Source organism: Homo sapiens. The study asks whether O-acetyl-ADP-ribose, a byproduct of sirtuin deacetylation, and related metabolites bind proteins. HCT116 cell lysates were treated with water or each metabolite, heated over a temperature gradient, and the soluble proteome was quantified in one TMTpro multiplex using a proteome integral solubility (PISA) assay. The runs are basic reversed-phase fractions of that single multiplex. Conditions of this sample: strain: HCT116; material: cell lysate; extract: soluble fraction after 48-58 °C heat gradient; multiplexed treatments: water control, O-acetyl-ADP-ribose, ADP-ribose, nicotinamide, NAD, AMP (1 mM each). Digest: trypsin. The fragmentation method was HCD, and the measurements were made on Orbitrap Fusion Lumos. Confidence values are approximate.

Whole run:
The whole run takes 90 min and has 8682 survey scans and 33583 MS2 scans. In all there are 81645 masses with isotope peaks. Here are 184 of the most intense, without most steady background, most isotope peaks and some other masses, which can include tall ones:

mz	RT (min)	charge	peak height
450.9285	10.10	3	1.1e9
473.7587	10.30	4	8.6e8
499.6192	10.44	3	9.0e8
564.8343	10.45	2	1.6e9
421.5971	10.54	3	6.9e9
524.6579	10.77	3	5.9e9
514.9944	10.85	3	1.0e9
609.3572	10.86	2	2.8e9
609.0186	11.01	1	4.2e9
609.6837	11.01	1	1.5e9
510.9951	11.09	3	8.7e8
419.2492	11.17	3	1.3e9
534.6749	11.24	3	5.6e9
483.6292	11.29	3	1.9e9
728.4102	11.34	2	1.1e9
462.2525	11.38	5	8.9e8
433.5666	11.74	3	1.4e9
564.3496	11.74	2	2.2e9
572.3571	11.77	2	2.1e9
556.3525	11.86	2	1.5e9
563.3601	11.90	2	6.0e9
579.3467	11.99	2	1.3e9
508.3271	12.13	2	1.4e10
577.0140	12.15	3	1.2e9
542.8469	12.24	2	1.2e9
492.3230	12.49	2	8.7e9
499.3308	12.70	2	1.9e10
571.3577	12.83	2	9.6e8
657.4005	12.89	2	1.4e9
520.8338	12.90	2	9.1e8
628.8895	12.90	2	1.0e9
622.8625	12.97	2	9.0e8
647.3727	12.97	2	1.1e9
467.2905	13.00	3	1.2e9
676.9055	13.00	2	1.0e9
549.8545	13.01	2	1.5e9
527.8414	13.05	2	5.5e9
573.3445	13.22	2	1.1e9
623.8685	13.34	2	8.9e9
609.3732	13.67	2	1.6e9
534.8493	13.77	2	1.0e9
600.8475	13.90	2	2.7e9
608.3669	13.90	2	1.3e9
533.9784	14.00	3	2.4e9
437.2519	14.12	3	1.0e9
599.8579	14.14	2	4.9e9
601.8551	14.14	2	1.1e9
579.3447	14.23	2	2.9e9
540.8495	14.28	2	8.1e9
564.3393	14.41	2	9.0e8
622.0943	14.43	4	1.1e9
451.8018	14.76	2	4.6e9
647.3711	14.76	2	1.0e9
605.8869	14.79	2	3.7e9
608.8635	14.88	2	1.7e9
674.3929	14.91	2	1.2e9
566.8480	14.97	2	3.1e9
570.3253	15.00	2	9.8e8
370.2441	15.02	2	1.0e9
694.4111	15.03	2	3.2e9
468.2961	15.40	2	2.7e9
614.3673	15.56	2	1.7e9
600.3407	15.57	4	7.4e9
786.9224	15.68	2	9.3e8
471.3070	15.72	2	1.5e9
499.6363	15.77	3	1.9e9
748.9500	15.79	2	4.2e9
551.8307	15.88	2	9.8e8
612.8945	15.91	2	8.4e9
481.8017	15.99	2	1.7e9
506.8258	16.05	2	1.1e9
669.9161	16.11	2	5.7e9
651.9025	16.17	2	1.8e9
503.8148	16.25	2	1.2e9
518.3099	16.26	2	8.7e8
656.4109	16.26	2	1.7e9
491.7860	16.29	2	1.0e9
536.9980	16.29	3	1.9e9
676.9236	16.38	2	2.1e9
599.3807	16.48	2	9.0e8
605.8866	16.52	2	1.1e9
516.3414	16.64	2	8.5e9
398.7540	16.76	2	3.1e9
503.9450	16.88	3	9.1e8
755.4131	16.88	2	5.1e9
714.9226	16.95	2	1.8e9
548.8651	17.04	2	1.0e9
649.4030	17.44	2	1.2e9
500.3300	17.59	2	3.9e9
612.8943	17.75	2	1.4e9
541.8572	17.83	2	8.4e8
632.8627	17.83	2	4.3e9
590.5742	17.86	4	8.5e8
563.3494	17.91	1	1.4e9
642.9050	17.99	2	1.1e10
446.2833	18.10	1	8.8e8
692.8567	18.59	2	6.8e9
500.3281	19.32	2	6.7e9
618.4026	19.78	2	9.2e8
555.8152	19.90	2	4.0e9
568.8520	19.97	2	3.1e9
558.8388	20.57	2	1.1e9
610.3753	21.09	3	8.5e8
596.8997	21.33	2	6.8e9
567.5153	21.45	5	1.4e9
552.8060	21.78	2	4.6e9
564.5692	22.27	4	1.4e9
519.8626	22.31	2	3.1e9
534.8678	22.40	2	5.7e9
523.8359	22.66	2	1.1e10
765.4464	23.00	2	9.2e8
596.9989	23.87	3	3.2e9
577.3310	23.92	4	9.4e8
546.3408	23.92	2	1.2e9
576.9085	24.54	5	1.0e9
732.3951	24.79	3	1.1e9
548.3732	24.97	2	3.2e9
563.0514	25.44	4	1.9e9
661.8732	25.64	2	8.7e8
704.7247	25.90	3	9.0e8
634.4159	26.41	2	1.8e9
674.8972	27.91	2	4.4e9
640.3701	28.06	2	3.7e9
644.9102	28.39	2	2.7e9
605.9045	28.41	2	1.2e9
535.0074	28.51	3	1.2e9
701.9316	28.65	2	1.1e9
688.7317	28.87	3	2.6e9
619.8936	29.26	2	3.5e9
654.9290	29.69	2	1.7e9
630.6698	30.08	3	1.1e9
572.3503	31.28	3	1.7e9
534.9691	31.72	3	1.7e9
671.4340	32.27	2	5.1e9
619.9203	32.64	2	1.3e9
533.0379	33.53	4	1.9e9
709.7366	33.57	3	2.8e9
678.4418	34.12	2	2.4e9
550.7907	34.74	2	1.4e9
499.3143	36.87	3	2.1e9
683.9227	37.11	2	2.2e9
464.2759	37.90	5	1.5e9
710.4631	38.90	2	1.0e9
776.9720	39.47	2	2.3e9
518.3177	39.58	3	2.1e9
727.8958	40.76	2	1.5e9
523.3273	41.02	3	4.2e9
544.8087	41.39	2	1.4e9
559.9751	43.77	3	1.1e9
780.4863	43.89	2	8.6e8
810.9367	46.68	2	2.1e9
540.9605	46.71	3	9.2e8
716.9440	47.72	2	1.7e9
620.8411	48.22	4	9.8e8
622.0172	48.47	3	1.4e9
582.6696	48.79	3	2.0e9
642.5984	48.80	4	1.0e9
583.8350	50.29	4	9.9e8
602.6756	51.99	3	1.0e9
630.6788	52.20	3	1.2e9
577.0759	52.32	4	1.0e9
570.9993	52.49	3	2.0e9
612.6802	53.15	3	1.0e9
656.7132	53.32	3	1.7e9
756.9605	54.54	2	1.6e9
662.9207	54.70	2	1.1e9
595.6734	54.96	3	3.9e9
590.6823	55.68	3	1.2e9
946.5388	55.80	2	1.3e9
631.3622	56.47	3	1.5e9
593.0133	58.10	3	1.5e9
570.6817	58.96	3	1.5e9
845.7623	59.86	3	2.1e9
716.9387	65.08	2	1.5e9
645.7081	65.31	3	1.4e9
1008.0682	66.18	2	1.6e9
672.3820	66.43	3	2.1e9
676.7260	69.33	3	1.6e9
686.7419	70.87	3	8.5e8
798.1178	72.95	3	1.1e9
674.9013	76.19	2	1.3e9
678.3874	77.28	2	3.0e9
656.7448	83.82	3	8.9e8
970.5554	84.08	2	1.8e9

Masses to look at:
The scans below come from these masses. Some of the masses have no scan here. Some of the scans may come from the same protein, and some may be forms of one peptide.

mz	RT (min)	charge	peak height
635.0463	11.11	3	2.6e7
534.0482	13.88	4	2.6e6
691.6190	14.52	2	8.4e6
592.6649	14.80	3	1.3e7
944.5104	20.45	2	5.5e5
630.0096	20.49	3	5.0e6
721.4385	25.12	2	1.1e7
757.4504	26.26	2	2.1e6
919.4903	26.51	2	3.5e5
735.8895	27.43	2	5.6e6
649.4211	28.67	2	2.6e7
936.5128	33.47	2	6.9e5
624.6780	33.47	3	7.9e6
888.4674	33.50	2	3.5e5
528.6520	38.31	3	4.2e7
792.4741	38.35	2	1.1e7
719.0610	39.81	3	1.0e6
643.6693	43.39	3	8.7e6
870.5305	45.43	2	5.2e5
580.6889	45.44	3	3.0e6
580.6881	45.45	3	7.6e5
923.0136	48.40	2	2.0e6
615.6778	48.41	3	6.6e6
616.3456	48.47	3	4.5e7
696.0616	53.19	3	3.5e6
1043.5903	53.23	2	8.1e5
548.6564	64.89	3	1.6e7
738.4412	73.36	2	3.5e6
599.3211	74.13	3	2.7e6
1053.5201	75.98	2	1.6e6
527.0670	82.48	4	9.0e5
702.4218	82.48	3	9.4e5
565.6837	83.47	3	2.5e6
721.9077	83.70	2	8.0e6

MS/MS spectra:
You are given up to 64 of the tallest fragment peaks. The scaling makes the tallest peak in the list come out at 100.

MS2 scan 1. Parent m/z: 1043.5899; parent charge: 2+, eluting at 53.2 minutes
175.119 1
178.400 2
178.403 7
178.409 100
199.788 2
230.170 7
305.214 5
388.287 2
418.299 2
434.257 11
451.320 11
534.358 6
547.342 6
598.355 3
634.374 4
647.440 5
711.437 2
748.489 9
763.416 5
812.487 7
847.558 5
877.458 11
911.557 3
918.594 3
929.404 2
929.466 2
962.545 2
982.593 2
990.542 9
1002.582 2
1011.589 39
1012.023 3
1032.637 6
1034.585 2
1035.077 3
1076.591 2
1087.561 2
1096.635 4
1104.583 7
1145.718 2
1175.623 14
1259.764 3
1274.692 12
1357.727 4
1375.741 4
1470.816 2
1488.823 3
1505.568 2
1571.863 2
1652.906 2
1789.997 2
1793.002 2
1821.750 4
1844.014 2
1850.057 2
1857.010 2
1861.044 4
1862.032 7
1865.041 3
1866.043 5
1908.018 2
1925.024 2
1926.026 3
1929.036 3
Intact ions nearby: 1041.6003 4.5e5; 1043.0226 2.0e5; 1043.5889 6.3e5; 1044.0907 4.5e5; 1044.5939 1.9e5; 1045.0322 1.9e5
Hits: {"[+304.2071]-ELSENINAVTLM[+15.9949]K[+304.2071]": 0.99}
Peaks accounted for: 305.21: whole tag | 434.26: b1 | 451.32: y1 | 534.36: y2-64 | 547.34: b2 | 598.36: y2 | 634.37: b3 | 647.44: y3-64 | 711.44: y3 | 748.49: y4-64 | 763.42: b4 | 812.49: y4 | 847.56: y5-64 | 877.46: b5 | 911.56: y5 | 918.59: y6-64 | 962.55: a6 | 982.59: y6 | 990.54: b6 | 1011.59: precursor-64^2 | 1032.64: y7-64 | 1034.59: precursor-18^2 | 1035.08: precursor-17^2 | 1076.59: a7 | 1087.56: b7-17 | 1096.64: y7 | 1104.58: b7 | 1145.72: y8-64 | 1175.62: b8 | 1259.76: y9-64 | 1274.69: b9 | 1357.73: b10-18 | 1375.74: b10 | 1470.82: b11-18 | 1488.82: b11 | 1571.86: b12-64

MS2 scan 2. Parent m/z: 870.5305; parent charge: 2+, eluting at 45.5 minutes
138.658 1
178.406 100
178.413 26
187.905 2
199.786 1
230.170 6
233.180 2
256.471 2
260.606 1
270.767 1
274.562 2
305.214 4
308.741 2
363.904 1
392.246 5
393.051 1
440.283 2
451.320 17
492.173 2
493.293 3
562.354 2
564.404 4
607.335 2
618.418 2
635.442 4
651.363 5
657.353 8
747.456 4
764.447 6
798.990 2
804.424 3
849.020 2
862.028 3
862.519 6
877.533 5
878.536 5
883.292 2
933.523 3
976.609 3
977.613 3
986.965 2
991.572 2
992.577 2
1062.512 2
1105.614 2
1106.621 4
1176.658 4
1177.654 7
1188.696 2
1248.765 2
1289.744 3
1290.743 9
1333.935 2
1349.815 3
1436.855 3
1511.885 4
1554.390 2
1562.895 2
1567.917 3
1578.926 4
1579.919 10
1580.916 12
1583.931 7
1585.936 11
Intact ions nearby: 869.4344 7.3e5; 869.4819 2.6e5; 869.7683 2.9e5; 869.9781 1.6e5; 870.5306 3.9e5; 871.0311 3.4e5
Hits: {"[+304.2071]-STGTLLNNAIK[+304.2071]": 0.99}
Peaks accounted for: 305.21: whole tag | 392.25: b1 | 451.32: y1 | 493.29: b2 | 564.40: y2 | 618.42: y3-17 | 635.44: y3 | 651.36: b4 | 764.45: b5 | 877.53: b6 | 878.54: b6 isotope | 976.61: y6 | 977.61: y6 isotope | 991.57: b7 | 992.58: b7 isotope | 1105.61: b8 | 1176.66: b9 | 1289.74: b10

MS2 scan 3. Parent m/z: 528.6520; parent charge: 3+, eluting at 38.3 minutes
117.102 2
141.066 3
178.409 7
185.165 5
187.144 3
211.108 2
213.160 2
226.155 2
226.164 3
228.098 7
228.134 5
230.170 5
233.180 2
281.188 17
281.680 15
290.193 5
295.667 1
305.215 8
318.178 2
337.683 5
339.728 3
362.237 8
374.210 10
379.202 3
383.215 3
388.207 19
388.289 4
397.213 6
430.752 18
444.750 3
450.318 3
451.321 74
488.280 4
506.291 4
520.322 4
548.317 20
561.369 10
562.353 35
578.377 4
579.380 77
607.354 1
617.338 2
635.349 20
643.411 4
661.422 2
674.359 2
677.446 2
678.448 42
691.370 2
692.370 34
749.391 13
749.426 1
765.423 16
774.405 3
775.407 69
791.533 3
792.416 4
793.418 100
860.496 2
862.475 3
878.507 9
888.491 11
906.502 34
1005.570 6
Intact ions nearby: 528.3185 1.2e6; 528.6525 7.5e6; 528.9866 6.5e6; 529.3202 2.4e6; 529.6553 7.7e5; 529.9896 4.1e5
Hits: {"[+304.2071]-GSWASLVQK[+304.2071]": 0.95}
Peaks accounted for: 185.17: LV-28 internal | 213.16: LV internal | 226.16: y1^2 | 228.13: VQ internal | 281.68: y2-17^2 | 290.19: y2^2 | 305.22: whole tag | 339.73: y3^2 | 362.24: b1 | 451.32: y1 | 561.37: y2-18 | 562.35: y2-17 | 579.38: y2 | 607.35: a3 | 617.34: b3-18 | 635.35: b3 | 661.42: y3-17 | 678.45: y3 | 765.42: a5 | 775.41: b5-18 | 791.53: y4 | 793.42: b5 | 878.51: a6 | 888.49: b6-18 | 906.50: b6 | 1005.57: b7

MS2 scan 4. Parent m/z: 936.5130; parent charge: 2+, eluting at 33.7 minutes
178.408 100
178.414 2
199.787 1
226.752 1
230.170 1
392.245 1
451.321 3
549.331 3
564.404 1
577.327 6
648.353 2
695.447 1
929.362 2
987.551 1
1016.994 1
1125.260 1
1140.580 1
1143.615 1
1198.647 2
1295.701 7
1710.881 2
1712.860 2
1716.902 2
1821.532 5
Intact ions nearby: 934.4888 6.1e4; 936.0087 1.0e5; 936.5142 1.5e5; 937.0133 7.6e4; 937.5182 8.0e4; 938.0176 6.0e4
Hits: {"[+304.2071]-SGQPPNYEMLK[+304.2071]": 0.99}
Peaks accounted for: 392.25: b1 | 451.32: y1 | 549.33: a3 | 564.40: y2 | 577.33: b3 | 648.35: y8^2 | 695.45: y3 | 987.55: y5 | 1198.65: y7 | 1295.70: y8

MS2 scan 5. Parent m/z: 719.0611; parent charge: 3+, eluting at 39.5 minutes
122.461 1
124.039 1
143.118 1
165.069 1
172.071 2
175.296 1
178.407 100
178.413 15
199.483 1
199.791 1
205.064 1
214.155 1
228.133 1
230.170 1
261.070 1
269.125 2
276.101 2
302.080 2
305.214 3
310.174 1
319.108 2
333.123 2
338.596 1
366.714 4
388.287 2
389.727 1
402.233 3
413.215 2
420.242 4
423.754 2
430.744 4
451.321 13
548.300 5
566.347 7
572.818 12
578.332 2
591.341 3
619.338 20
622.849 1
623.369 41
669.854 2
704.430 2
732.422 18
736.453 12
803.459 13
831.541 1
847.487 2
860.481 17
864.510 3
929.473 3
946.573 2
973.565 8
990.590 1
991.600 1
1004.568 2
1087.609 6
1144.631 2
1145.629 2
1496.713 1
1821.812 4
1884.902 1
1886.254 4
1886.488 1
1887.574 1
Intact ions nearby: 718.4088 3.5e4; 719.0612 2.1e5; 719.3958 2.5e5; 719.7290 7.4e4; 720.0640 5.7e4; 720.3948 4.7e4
Hits: {"[+304.2071]-DQAIAGLNGM[+15.9949]QLGDK[+304.2071]": 0.99}
Peaks accounted for: 172.07: NG internal | 205.06: GM[+15.9949] internal | 228.13: LN internal | 276.10: M[+15.9949]Q internal | 305.21: whole tag | 319.11: NGM[+15.9949] internal | 333.12: GM[+15.9949]Q internal | 420.24: b1 | 423.75: y5-18^2 | 451.32: y1 | 548.30: b2 | 566.35: y2 | 591.34: a3 | 619.34: b3 | 623.37: y3 | 704.43: a4 | 732.42: b4 | 736.45: y4 | 803.46: b5 | 847.49: y5-17 | 860.48: b6 | 864.51: y5 | 973.57: b7 | 1004.57: y7-64 | 1087.61: b8 | 1144.63: b9 | 1145.63: b9 isotope

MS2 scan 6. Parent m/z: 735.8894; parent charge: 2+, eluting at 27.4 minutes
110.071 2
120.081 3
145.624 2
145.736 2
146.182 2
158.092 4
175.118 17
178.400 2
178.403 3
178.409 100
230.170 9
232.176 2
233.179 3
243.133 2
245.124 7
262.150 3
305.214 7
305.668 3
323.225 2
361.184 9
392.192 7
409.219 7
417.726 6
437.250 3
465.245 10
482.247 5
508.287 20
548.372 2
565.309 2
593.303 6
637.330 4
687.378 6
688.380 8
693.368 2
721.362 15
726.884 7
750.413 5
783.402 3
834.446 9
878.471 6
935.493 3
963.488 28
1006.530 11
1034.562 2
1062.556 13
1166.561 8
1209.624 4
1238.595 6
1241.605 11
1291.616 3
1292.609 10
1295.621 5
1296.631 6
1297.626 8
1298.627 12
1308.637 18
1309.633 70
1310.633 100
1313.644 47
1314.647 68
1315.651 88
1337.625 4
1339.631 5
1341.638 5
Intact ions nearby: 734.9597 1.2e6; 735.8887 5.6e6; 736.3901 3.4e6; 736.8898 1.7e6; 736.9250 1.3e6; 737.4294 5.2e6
Hits: {"[+304.2071]-C[+57.0215]QQLEVFSR": 0.99}
Peaks accounted for: 120.08: imm(F) | 158.09: y1-17 | 175.12: y1 | 245.12: y2-17 | 262.15: y2 | 305.21: whole tag | 392.19: y3-17 | 409.22: y3 | 437.25: a1 | 465.25: b1 | 508.29: y4 | 565.31: a2 | 593.30: b2 | 637.33: y5 | 693.37: a3 | 721.36: b3 | 726.88: precursor-18^2 | 750.41: y6 | 834.45: b4 | 878.47: y7 | 935.49: a5 | 963.49: b5 | 1006.53: y8 | 1034.56: a6 | 1062.56: b6 | 1209.62: b7

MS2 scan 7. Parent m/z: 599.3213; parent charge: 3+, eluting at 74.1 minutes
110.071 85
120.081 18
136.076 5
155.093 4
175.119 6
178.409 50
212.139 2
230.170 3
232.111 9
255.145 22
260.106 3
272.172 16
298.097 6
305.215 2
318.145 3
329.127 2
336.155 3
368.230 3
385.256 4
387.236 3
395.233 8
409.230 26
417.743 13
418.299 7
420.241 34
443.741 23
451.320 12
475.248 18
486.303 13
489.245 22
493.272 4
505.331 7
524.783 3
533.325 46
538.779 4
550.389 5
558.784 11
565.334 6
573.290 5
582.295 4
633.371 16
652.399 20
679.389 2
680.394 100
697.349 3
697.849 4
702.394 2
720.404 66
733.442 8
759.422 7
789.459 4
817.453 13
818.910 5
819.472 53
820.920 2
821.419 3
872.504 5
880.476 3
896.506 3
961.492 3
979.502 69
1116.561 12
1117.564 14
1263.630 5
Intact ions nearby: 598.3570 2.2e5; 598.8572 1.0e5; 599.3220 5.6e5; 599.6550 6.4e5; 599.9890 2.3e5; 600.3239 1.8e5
Hits: {"[+304.2071]-DLFHC[+57.0215]VSFTLPR": 0.99}
Peaks accounted for: 110.07: imm(H) | 120.08: imm(F) | 175.12: y1 | 232.11: C[+57.0215]V-28 internal | 255.15: y2-17 | 260.11: C[+57.0215]V internal | 272.17: y2 | 298.10: HC[+57.0215] internal | 305.22: whole tag | 318.15: SFT-18 internal | 336.16: SFT internal | 368.23: y3-17 | 385.26: y3 | 409.23: b4^2 | 420.24: b1 | 486.30: y4 | 489.25: b5^2 | 505.33: a2 | 533.33: b2 | 538.78: b6^2 | 558.78: y9^2 | 573.29: b7-18^2 | 582.30: b7^2 | 633.37: y5 | 652.40: a3 | 680.39: b3 | 697.35: b9-18^2 | 697.85: b9-18^2 isotope | 702.39: y6-18 | 720.40: y6 | 789.46: a4 | 817.45: b4 | 819.47: y7 | 961.49: y8-18 | 979.50: y8 | 1116.56: y9 | 1117.56: y9 isotope | 1263.63: y10

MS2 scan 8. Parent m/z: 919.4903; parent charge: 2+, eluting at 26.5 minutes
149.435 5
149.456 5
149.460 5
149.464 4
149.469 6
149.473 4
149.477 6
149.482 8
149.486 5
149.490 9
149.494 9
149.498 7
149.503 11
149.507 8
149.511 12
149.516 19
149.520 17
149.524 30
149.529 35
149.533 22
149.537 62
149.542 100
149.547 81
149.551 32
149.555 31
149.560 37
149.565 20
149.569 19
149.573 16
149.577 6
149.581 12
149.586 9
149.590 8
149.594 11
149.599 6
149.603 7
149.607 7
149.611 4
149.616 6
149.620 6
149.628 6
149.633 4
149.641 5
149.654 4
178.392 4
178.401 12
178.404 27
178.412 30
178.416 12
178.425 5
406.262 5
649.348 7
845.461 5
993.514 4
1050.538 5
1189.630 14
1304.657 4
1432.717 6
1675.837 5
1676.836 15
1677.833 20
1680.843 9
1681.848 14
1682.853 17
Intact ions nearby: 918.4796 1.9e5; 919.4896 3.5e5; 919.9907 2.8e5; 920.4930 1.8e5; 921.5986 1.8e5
Hits: {"[+304.2071]-TGADTTAAGPLFQQR": 0.80, "other": 0.20}
Peaks accounted for: 406.26: b1 | 649.35: b4 | 845.46: y7 | 993.51: b8 | 1050.54: b9 | 1189.63: y11 | 1304.66: y12 | 1432.72: y14

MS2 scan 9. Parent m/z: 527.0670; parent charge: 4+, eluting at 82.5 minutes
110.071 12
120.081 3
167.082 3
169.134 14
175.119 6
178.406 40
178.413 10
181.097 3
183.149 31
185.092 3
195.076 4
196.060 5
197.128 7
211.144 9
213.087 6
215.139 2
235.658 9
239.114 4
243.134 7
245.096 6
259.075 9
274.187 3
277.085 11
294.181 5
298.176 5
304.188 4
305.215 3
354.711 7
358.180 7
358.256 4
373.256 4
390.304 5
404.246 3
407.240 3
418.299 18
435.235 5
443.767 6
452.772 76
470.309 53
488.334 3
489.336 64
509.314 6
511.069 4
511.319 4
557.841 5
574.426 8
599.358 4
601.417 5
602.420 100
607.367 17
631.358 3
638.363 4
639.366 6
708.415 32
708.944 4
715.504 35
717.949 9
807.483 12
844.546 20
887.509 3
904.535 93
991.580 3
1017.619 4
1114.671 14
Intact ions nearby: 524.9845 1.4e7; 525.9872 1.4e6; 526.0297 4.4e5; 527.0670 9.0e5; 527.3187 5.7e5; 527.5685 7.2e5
Hits: {"[+304.2071]-IALLEM[+15.9949]PLPVTHPVVR": 0.99}
Peaks accounted for: 110.07: imm(H) | 169.13: PV-28 internal | 175.12: y1 | 183.15: PL-28 internal | 197.13: PV internal | 211.14: PL internal | 215.14: LE-28 internal | 235.66: y4^2 | 239.11: TH internal | 243.13: LE internal | 245.10: M[+15.9949]P internal | 259.08: EM[+15.9949]-18 internal | 274.19: y2 | 277.09: EM[+15.9949] internal | 298.18: PVT internal | 304.19: y5^2 | 305.22: whole tag | 354.71: y6^2 | 358.18: M[+15.9949]PL internal | 373.26: y3 | 390.30: a1 | 404.25: y7^2 | 418.30: b1 | 435.24: PVTH internal | 443.77: y8-18^2 | 452.77: y8^2 | 470.31: y4 | 489.34: b2 | 509.31: y9^2 | 511.07: precursor-64^4 | 511.32: precursor-64^4 isotope | 557.84: y10^2 | 574.43: a3 | 599.36: y11-64^2 | 602.42: b3 | 607.37: y5 | 631.36: y11^2 | 708.42: y6 | 715.50: b4 | 807.48: y7 | 844.55: b5 | 887.51: y8-17 | 904.54: y8 | 991.58: b6 | 1017.62: y9 | 1114.67: y10

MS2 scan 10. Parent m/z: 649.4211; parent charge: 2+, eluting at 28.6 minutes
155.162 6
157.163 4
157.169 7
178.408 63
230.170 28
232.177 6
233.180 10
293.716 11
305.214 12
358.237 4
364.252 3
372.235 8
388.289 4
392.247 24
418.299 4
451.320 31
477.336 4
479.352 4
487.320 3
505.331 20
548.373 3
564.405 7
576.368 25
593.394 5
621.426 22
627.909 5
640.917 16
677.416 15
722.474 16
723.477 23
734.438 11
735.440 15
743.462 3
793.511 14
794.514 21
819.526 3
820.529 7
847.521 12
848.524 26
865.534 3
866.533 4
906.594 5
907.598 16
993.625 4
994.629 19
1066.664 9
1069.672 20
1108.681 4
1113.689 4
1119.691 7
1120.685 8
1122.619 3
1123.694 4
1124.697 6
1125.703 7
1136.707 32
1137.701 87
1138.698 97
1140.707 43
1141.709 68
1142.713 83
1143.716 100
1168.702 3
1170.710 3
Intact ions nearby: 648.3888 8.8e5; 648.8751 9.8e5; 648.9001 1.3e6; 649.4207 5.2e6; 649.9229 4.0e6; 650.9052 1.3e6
Hits: {"[+304.2071]-SIAGTIK[+304.2071]": 0.55, "[+304.2071]-SIATGIK[+304.2071]": 0.40}
Peaks accounted for (first sequence): 305.21: whole tag | 364.25: a1 | 392.25: b1 | 451.32: y1 | 477.34: a2 | 487.32: b2-18 | 505.33: b2 | 548.37: a3 | 564.41: y2 | 576.37: b3 | 722.47: y4 | 734.44: b5 | 793.51: y5 | 819.53: a6 | 847.52: b6 | 906.59: y6

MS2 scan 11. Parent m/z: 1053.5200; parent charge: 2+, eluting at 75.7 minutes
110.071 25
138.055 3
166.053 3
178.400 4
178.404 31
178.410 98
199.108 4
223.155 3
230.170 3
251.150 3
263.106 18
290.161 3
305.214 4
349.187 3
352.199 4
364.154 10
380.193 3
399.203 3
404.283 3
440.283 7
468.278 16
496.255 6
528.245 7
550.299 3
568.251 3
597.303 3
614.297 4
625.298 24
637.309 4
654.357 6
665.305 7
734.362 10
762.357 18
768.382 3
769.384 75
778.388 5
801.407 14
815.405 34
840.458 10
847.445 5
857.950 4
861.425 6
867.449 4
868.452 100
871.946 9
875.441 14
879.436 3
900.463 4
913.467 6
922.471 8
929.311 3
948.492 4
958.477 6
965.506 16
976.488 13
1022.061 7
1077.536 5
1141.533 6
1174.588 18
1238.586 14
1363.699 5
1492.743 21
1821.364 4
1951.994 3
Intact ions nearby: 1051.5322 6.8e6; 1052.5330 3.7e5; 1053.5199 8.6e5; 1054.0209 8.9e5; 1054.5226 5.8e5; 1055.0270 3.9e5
Hits: {"[+304.2071]-YWDVPPPGFEHITPM[+15.9949]": 0.90, "[+304.2071]-YWDVPPPGFEHITP[+15.9949]M": 0.10}
Peaks accounted for (first sequence): 110.07: imm(H) | 166.05: y1 | 199.11: y2-64 | 223.16: HI-28 internal | 251.15: HI internal | 263.11: y2 | 305.21: whole tag | 349.19: PPPG internal | 352.20: HIT internal | 364.15: y3 | 380.19: EHI internal | 399.20: PPGF internal | 440.28: a1 | 468.28: b1 | 496.26: PPPGF internal | 528.25: PPGFE internal | 550.30: y5-64 | 568.25: PGFEH internal | 614.30: y5 | 625.30: PPPGFE internal | 654.36: b2 | 665.31: PPGFEH internal | 769.38: b3 | 815.41: b11^2 | 840.46: a4 | 868.45: b4 | 871.95: b12^2 | 913.47: b13-18^2 | 922.47: b13^2 | 965.51: b5 | 1077.54: y10-64 | 1141.53: y10 | 1174.59: y11-64 | 1238.59: y11 | 1363.70: b9 | 1492.74: b10

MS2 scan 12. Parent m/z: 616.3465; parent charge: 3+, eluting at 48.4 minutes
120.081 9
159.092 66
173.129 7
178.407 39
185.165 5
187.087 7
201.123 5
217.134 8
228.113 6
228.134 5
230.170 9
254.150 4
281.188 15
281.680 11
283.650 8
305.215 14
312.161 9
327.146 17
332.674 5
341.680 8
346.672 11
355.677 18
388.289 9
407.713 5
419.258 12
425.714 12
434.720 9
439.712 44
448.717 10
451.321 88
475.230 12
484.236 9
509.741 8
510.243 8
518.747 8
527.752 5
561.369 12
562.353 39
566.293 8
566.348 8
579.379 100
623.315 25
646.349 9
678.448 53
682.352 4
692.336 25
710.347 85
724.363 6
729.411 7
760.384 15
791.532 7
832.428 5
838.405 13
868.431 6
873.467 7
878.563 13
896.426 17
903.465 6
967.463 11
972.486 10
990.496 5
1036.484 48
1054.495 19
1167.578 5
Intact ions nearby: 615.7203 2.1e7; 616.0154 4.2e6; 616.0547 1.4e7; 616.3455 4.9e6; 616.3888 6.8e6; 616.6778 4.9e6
Hits: {"[+304.2071]-NM[+15.9949]GSWASLVQK[+304.2071] via the M+2 peak": 0.99}
Peaks accounted for: 159.09: imm(W) | 173.13: SL-28 internal | 201.12: SL internal | 228.13: VQ internal | 281.68: y2-17^2 | 305.22: whole tag | 419.26: b1 | 451.32: y1 | 561.37: y2-18 | 562.35: y2-17 | 566.29: b2 | 579.38: y2 | 623.32: b3 | 646.35: b4-64 | 678.45: y3 | 682.35: a4 | 692.34: b4-18 | 710.35: b4 | 791.53: y4 | 832.43: b5-64 | 868.43: a5 | 878.56: y5 | 896.43: b5 | 903.47: b6-64 | 967.46: b6 | 990.50: b7-64 | 1036.48: b7-18 | 1054.50: b7 | 1167.58: b8

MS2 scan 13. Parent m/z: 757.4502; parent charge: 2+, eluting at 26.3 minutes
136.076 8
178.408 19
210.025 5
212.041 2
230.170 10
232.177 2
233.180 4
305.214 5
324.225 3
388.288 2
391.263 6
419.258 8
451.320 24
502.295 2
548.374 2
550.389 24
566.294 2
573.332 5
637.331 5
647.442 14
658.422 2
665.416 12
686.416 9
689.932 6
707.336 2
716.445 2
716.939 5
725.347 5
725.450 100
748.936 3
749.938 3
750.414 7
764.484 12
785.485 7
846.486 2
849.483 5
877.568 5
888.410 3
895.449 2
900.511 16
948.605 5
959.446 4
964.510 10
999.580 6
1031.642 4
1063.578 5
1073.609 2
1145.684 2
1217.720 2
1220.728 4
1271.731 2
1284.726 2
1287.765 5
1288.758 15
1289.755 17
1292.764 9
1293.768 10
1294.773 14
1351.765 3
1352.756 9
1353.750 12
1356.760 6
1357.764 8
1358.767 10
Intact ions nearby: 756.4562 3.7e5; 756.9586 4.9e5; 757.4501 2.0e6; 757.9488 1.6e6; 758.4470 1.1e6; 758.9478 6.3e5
Hits: {"[+304.2071]-NM[+15.9949]AIVDVK[+304.2071]": 0.99}
Peaks accounted for: 305.21: whole tag | 391.26: a1 | 419.26: b1 | 451.32: y1 | 502.30: b2-64 | 550.39: y2 | 566.29: b2 | 573.33: b3-64 | 637.33: b3 | 665.42: y3 | 686.42: b4-64 | 725.45: precursor-64^2 | 748.94: precursor-17^2 | 750.41: b4 | 764.48: y4 | 785.49: b5-64 | 849.48: b5 | 877.57: y5 | 900.51: b6-64 | 948.61: y6 | 964.51: b6 | 999.58: b7-64 | 1031.64: y7-64 | 1063.58: b7

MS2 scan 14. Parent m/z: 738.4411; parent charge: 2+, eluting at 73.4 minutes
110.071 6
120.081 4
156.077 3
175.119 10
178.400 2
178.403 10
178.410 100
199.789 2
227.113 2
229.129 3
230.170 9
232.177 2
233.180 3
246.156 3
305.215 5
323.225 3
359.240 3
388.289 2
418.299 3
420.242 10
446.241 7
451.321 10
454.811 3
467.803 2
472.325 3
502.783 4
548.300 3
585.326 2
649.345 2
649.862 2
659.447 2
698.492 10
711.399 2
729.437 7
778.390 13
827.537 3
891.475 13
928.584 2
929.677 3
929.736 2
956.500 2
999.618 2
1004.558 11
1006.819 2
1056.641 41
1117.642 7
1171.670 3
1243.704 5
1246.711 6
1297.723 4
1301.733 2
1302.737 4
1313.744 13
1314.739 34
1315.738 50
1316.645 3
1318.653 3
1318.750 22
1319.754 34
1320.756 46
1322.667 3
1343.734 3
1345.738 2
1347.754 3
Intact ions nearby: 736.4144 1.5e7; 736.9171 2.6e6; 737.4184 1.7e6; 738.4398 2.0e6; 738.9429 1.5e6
Hits: {"[+304.2071]-DGATELLLLAR": 0.99}
Peaks accounted for: 175.12: y1 | 229.13: y2-17 | 246.16: y2 | 305.22: whole tag | 359.24: y3 | 420.24: b1 | 472.33: y4 | 548.30: b3 | 649.35: b4 | 698.49: y6 | 729.44: precursor-18^2 | 778.39: b5 | 827.54: y7 | 891.48: b6 | 928.58: y8 | 999.62: y9 | 1004.56: b7 | 1056.64: y10 | 1117.64: b8

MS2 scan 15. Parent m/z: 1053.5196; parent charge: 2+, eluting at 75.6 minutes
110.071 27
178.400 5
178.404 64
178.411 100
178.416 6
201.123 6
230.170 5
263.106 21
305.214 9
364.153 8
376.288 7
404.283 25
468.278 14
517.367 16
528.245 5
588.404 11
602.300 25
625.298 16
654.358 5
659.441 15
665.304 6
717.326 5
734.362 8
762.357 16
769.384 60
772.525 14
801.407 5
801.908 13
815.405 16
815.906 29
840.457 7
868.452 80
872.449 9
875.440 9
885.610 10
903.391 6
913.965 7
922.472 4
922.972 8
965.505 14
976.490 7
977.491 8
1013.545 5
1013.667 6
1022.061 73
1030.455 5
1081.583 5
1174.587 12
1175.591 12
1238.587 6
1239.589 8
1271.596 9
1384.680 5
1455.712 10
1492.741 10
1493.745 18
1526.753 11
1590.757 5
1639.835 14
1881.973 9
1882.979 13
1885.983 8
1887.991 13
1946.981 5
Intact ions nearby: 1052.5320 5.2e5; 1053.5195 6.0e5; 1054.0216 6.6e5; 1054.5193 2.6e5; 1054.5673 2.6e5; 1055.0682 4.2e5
Same precursor as scan 11 and at about the same time. A modification may sit on another residue here, which would move the fragments between the two sites. The peaks in common include scan 11's b4, b5, b10, b11^2, b13^2, y2, y3 and y11.
Hits: {"[+304.2071]-YWDVPPPGFEHITP[+15.9949]M": 0.60, "[+304.2071]-YWDVPPPGFEHITPM[+15.9949]": 0.40}
Peaks accounted for (first sequence): 110.07: imm(H) | 263.11: y2 | 305.21: whole tag | 364.15: y3 | 468.28: b1 | 528.25: PPGFE internal | 625.30: PPPGFE internal | 654.36: b2 | 665.30: PPGFEH internal | 769.38: b3 | 815.41: b11^2 | 815.91: b11^2 isotope | 840.46: a4 | 868.45: b4 | 922.47: b13^2 | 922.97: b13^2 isotope | 965.51: b5 | 1238.59: y11 | 1239.59: y11 isotope | 1492.74: b10

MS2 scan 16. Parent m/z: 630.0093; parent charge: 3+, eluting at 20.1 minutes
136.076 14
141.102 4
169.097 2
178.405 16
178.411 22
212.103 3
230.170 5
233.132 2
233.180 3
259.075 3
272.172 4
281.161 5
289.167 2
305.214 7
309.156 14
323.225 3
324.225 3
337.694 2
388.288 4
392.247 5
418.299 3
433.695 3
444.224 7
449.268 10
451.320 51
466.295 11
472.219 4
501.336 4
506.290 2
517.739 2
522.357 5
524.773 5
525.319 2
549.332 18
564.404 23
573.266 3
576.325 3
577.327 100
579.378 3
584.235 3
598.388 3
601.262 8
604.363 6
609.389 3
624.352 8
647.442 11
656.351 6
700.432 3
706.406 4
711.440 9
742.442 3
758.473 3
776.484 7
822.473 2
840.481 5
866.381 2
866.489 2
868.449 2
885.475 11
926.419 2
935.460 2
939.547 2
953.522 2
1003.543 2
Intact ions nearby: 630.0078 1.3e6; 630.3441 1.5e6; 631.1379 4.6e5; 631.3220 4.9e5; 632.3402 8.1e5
Compared with scan 4, this peptide measures about 15.99 Da heavier. The peaks in common include that scan's b1, b3, y1 and y2. Moved by the same mass, divided by the ion's charge: scan 4's y3 to 711.44, y5 to 1003.54, y8^2 to 656.35.
Hits: {"[+304.2071]-SGQPPNYEM[+15.9949]LK[+304.2071]": 0.99}
Peaks accounted for: 136.08: imm(Y) | 212.10: PN internal | 305.21: whole tag | 309.16: PPN internal | 392.25: b1 | 449.27: b2 | 451.32: y1 | 472.22: PPNY internal | 549.33: a3 | 564.40: y2 | 577.33: b3 | 601.26: PPNYE internal | 624.35: y8-64^2 | 647.44: y3-64 | 656.35: y8^2 | 711.44: y3 | 776.48: y4-64 | 822.47: y4-18 | 840.48: y4 | 868.45: b6-17 | 885.48: b6 | 939.55: y5-64 | 1003.54: y5

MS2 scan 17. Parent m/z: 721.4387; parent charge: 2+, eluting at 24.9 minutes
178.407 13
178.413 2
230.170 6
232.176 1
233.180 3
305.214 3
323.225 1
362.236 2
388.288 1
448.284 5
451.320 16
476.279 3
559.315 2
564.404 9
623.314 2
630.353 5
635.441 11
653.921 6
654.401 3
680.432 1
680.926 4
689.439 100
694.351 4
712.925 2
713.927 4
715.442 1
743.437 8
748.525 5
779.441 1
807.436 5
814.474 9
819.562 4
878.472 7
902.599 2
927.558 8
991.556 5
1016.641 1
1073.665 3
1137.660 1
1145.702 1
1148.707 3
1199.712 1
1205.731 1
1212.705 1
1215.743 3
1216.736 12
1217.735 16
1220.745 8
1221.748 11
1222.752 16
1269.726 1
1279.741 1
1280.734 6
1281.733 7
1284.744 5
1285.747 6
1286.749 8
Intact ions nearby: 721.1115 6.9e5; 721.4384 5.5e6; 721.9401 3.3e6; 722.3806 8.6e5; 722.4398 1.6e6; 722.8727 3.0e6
Hits: {"[+304.2071]-GNM[+15.9949]ALAIK[+304.2071]": 0.99}
Peaks accounted for: 305.21: whole tag | 362.24: b1 | 448.28: a2 | 451.32: y1 | 476.28: b2 | 559.32: b3-64 | 564.40: y2 | 623.31: b3 | 630.35: b4-64 | 635.44: y3 | 689.44: precursor-64^2 | 694.35: b4 | 712.93: precursor-17^2 | 743.44: b5-64 | 748.53: y4 | 779.44: a5 | 807.44: b5 | 814.47: b6-64 | 819.56: y5 | 878.47: b6 | 902.60: y6-64 | 927.56: b7-64 | 991.56: b7 | 1016.64: y7-64

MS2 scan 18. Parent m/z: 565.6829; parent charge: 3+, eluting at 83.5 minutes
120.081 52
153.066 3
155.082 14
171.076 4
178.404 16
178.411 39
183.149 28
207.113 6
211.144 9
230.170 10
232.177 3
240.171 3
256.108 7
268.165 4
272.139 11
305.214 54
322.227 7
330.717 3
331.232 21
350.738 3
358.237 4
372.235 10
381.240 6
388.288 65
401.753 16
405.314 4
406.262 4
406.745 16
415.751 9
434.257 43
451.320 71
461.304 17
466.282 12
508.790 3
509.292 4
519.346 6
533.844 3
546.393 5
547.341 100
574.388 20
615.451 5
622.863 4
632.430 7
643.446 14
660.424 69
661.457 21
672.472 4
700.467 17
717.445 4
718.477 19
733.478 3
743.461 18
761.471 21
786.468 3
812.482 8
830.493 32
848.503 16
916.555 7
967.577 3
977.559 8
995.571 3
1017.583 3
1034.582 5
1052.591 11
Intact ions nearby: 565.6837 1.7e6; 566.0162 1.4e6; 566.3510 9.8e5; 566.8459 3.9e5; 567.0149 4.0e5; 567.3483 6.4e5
Hits: no confident match

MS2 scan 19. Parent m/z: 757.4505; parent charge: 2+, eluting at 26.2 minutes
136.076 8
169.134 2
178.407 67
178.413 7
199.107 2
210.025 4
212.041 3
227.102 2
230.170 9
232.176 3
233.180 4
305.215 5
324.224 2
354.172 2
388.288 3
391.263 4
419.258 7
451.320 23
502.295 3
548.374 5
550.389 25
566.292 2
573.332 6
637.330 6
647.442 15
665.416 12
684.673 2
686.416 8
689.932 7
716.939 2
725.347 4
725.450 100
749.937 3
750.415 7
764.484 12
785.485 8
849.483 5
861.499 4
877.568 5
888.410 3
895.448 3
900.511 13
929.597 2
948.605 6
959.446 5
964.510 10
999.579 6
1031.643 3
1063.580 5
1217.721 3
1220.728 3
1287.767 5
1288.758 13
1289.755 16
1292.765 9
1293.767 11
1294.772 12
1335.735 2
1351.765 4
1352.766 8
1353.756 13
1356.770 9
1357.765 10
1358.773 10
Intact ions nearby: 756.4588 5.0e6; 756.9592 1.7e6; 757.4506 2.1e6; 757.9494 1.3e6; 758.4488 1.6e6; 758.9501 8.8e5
Same precursor as scan 13 and at about the same time. Shared peaks include scan 13's b6, b7, y1, y2, y3, y4, y5 and y6.
Hits: {"[+304.2071]-NM[+15.9949]AIVDVK[+304.2071]": 0.99}
Peaks accounted for: 305.22: whole tag | 391.26: a1 | 419.26: b1 | 451.32: y1 | 502.30: b2-64 | 550.39: y2 | 566.29: b2 | 573.33: b3-64 | 637.33: b3 | 665.42: y3 | 686.42: b4-64 | 725.45: precursor-64^2 | 750.42: b4 | 764.48: y4 | 785.49: b5-64 | 849.48: b5 | 877.57: y5 | 900.51: b6-64 | 948.61: y6 | 964.51: b6 | 999.58: b7-64 | 1031.64: y7-64 | 1063.58: b7

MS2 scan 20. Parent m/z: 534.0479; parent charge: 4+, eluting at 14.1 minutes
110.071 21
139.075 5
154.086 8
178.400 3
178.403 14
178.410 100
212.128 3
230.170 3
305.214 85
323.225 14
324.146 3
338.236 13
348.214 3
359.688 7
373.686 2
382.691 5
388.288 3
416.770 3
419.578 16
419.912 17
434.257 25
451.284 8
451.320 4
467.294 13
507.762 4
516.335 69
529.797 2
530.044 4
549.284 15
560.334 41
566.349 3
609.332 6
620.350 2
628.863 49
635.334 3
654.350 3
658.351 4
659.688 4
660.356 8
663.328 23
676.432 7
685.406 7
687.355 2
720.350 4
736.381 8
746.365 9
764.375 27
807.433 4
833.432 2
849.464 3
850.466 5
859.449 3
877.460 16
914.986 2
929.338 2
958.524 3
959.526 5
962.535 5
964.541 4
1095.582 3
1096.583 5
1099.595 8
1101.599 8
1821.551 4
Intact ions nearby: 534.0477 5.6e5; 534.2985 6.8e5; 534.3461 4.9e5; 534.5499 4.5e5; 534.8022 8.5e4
Hits: {"[+304.2071]-EDNTIHWTRPQK[+304.2071]": 0.99}
Peaks accounted for: 110.07: imm(H) | 305.21: whole tag | 416.77: y4^2 | 419.58: y7^3 | 419.91: y7^3 isotope | 434.26: b1 | 451.32: y1 | 467.29: y5^2 | 507.76: b6^2 | 529.80: precursor-17^4 | 530.04: precursor-17^4 isotope | 549.28: b2 | 560.33: y6^2 | 620.35: y7-17^2 | 628.86: y7^2 | 635.33: a3 | 663.33: b3 | 676.43: y3 | 685.41: y8^2 | 736.38: a4 | 746.37: b4-18 | 764.38: b4 | 849.46: a5 | 850.47: y11^2 | 859.45: b5-18 | 877.46: b5

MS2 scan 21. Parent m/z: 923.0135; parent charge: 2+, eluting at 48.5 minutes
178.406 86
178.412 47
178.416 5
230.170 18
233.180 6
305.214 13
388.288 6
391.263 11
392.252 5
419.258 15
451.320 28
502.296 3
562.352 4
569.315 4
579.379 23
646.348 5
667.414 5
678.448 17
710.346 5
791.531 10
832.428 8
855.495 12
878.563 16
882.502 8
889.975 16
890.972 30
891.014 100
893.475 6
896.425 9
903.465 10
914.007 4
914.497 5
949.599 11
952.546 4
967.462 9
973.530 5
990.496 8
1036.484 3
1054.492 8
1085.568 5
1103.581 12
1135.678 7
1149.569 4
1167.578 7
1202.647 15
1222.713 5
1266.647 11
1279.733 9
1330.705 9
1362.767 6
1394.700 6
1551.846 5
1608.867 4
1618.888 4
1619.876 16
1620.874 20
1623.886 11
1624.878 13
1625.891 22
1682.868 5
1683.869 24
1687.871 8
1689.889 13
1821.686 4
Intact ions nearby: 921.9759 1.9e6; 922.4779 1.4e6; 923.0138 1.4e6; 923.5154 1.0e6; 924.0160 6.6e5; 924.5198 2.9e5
Relative to scan 3, this peptide measures about 261.08 Da heavier. The peaks in common include that scan's y1, y2, y3 and y4. Shifted by that mass: that scan's b3 to 896.43 (b5 here), b5 to 1054.49 (b7 here), b6 to 1167.58 (b8 here), b7 to 1266.65 (b9 here).
Hits: {"[+304.2071]-NM[+15.9949]GSWASLVQK[+304.2071]": 0.99}
Peaks accounted for: 305.21: whole tag | 391.26: a1 | 419.26: b1 | 451.32: y1 | 502.30: b2-64 | 562.35: y2-17 | 579.38: y2 | 646.35: b4-64 | 678.45: y3 | 710.35: b4 | 791.53: y4 | 832.43: b5-64 | 878.56: y5 | 891.01: precursor-64^2 | 896.43: b5 | 903.47: b6-64 | 914.01: precursor-18^2 | 914.50: precursor-17^2 | 949.60: y6 | 967.46: b6 | 990.50: b7-64 | 1036.48: b7-18 | 1054.49: b7 | 1103.58: b8-64 | 1135.68: y7 | 1149.57: b8-18 | 1167.58: b8 | 1202.65: b9-64 | 1222.71: y8 | 1266.65: b9 | 1279.73: y9 | 1330.71: b10-64 | 1362.77: y10-64 | 1394.70: b10

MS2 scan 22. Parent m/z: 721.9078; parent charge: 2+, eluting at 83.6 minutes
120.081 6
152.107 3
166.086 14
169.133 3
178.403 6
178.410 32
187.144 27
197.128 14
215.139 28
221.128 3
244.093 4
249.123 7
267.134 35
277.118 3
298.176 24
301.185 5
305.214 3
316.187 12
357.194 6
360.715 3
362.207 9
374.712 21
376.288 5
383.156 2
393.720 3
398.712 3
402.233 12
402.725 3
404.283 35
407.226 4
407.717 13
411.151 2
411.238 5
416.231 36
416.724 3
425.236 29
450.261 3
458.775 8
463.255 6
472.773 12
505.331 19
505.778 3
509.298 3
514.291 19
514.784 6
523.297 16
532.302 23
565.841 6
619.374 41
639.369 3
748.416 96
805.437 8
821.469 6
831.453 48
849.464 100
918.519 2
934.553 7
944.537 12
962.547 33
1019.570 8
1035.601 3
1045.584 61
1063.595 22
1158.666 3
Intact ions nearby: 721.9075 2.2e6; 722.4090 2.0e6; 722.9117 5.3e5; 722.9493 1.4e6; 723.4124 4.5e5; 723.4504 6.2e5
Hits: {"[+304.2071]-VTNETLTLTF": 0.99}
Peaks accounted for: 120.08: imm(F) | 166.09: y1 | 187.14: TL-28 internal | 197.13: TL-18 internal | 215.14: TL internal | 244.09: NE internal | 249.12: y2-18 | 267.13: y2 | 298.18: TLT-18 internal | 305.21: whole tag | 316.19: TLT internal | 362.21: y3-18 | 376.29: a1 | 404.28: b1 | 463.26: y4-18 | 505.33: b2 | 619.37: b3 | 748.42: b4 | 821.47: a5 | 831.45: b5-18 | 849.46: b5 | 934.55: a6 | 944.54: b6-18 | 962.55: b6 | 1035.60: a7 | 1045.58: b7-18 | 1063.60: b7 | 1158.67: b8-18

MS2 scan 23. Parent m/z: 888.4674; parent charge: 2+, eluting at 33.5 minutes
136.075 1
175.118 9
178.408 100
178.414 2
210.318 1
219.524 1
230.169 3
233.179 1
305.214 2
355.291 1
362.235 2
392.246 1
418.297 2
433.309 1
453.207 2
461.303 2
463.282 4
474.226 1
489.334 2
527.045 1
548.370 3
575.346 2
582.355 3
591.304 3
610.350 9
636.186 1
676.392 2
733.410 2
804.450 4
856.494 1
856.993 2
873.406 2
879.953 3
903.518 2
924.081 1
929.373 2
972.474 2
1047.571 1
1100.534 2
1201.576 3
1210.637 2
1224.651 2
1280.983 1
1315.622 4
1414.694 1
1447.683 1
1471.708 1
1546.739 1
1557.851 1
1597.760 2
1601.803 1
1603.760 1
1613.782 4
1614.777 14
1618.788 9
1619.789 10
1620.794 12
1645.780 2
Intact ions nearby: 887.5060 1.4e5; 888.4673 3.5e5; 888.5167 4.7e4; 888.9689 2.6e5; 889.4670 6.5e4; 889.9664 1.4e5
Hits: {"[+304.2071]-GVNTGAVGSYIYDR": 0.99}
Peaks accounted for: 136.08: imm(Y) | 175.12: y1 | 305.21: whole tag | 362.24: b1 | 433.31: a2 | 453.21: y3 | 461.30: b2 | 575.35: b3 | 676.39: b4 | 733.41: b5 | 804.45: b6 | 873.41: y7 | 879.95: precursor-17^2 | 903.52: b7 | 972.47: y8 | 1047.57: b9 | 1100.53: y10 | 1201.58: y11 | 1210.64: b10 | 1315.62: y12 | 1414.69: y13 | 1601.80: b13

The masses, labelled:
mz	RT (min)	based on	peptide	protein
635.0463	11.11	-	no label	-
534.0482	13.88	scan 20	[+304.2071]-EDNTIHWTRPQK[+304.2071]	A2M of Bos taurus, a contaminant
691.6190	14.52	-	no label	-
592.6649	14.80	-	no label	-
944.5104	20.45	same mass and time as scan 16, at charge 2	[+304.2071]-SGQPPNYEM[+15.9949]LK[+304.2071]	IFITM3 (or a close relative)
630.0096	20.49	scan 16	[+304.2071]-SGQPPNYEM[+15.9949]LK[+304.2071]	IFITM3 (or a close relative)
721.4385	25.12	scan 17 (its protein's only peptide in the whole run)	[+304.2071]-GNM[+15.9949]ALAIK[+304.2071]	HSDL2 (rests on one peptide)
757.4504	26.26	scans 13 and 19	[+304.2071]-NM[+15.9949]AIVDVK[+304.2071]	A2M of Bos taurus, a contaminant
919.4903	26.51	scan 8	[+304.2071]-TGADTTAAGPLFQQR (uncertain)	PQBP1, if the peptide is right
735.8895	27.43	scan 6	[+304.2071]-C[+57.0215]QQLEVFSR	NELFCD
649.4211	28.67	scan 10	[+304.2071]-SIAGTIK[+304.2071] (uncertain)	NELFCD, if the peptide is right
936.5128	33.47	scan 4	[+304.2071]-SGQPPNYEMLK[+304.2071]	IFITM3 (or a close relative)
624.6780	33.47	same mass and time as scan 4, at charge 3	[+304.2071]-SGQPPNYEMLK[+304.2071]	IFITM3 (or a close relative)
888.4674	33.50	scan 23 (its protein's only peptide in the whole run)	[+304.2071]-GVNTGAVGSYIYDR	CRIP2 (rests on one peptide)
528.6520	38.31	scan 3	[+304.2071]-GSWASLVQK[+304.2071]	BRD4
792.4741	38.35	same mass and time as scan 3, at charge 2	[+304.2071]-GSWASLVQK[+304.2071]	BRD4
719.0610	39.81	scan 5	[+304.2071]-DQAIAGLNGM[+15.9949]QLGDK[+304.2071]	U2AF2
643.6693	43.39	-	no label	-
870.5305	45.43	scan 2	[+304.2071]-STGTLLNNAIK[+304.2071]	A2M of Bos taurus, a contaminant
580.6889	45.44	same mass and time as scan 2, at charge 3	[+304.2071]-STGTLLNNAIK[+304.2071]	A2M of Bos taurus, a contaminant
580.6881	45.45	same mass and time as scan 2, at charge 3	[+304.2071]-STGTLLNNAIK[+304.2071]	A2M of Bos taurus, a contaminant
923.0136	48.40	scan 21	[+304.2071]-NM[+15.9949]GSWASLVQK[+304.2071]	BRD4
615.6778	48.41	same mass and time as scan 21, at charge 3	[+304.2071]-NM[+15.9949]GSWASLVQK[+304.2071]	BRD4
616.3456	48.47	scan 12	[+304.2071]-NM[+15.9949]GSWASLVQK[+304.2071] via the M+2 peak	BRD4
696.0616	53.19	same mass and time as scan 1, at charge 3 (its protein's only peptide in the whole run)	[+304.2071]-ELSENINAVTLM[+15.9949]K[+304.2071]	GOLGA4 (rests on one peptide)
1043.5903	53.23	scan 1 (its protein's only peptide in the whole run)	[+304.2071]-ELSENINAVTLM[+15.9949]K[+304.2071]	GOLGA4 (rests on one peptide)
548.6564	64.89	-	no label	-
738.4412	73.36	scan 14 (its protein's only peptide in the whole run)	[+304.2071]-DGATELLLLAR	LRP6 (rests on one peptide)
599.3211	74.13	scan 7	[+304.2071]-DLFHC[+57.0215]VSFTLPR	A2M of Bos taurus, a contaminant
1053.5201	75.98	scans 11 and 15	[+304.2071]-YWDVPPPGFEHITPM[+15.9949] (site uncertain)	U2AF2
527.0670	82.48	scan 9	[+304.2071]-IALLEM[+15.9949]PLPVTHPVVR	A2M of Bos taurus, a contaminant
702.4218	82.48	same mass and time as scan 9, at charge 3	[+304.2071]-IALLEM[+15.9949]PLPVTHPVVR	A2M of Bos taurus, a contaminant
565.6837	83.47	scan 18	no label	-
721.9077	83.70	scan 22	[+304.2071]-VTNETLTLTF	A2M of Bos taurus, a contaminant

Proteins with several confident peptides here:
- Scans 2, 7, 9, 13, 19, 20 and 22: 6 peptides of Alpha-2-macroglobulin (A2M, Q7SIH1, Bos taurus), a common contaminant. These scans cover residues 82-93, 1119-1129, 1144-1159, 1214-1225, 1414-1421 and 1458-1467 of its 1510 residues.
- Scans 3, 12 and 21: 2 peptides of Bromodomain-containing protein 4 (BRD4, O60885). These scans cover residues 1198-1208 of its 1362 residues.
- Scans 5, 11 and 15: 2 peptides of Splicing factor U2AF 65 kDa subunit (U2AF2, P26368). These scans cover residues 91-105 and 314-328 of its 475 residues.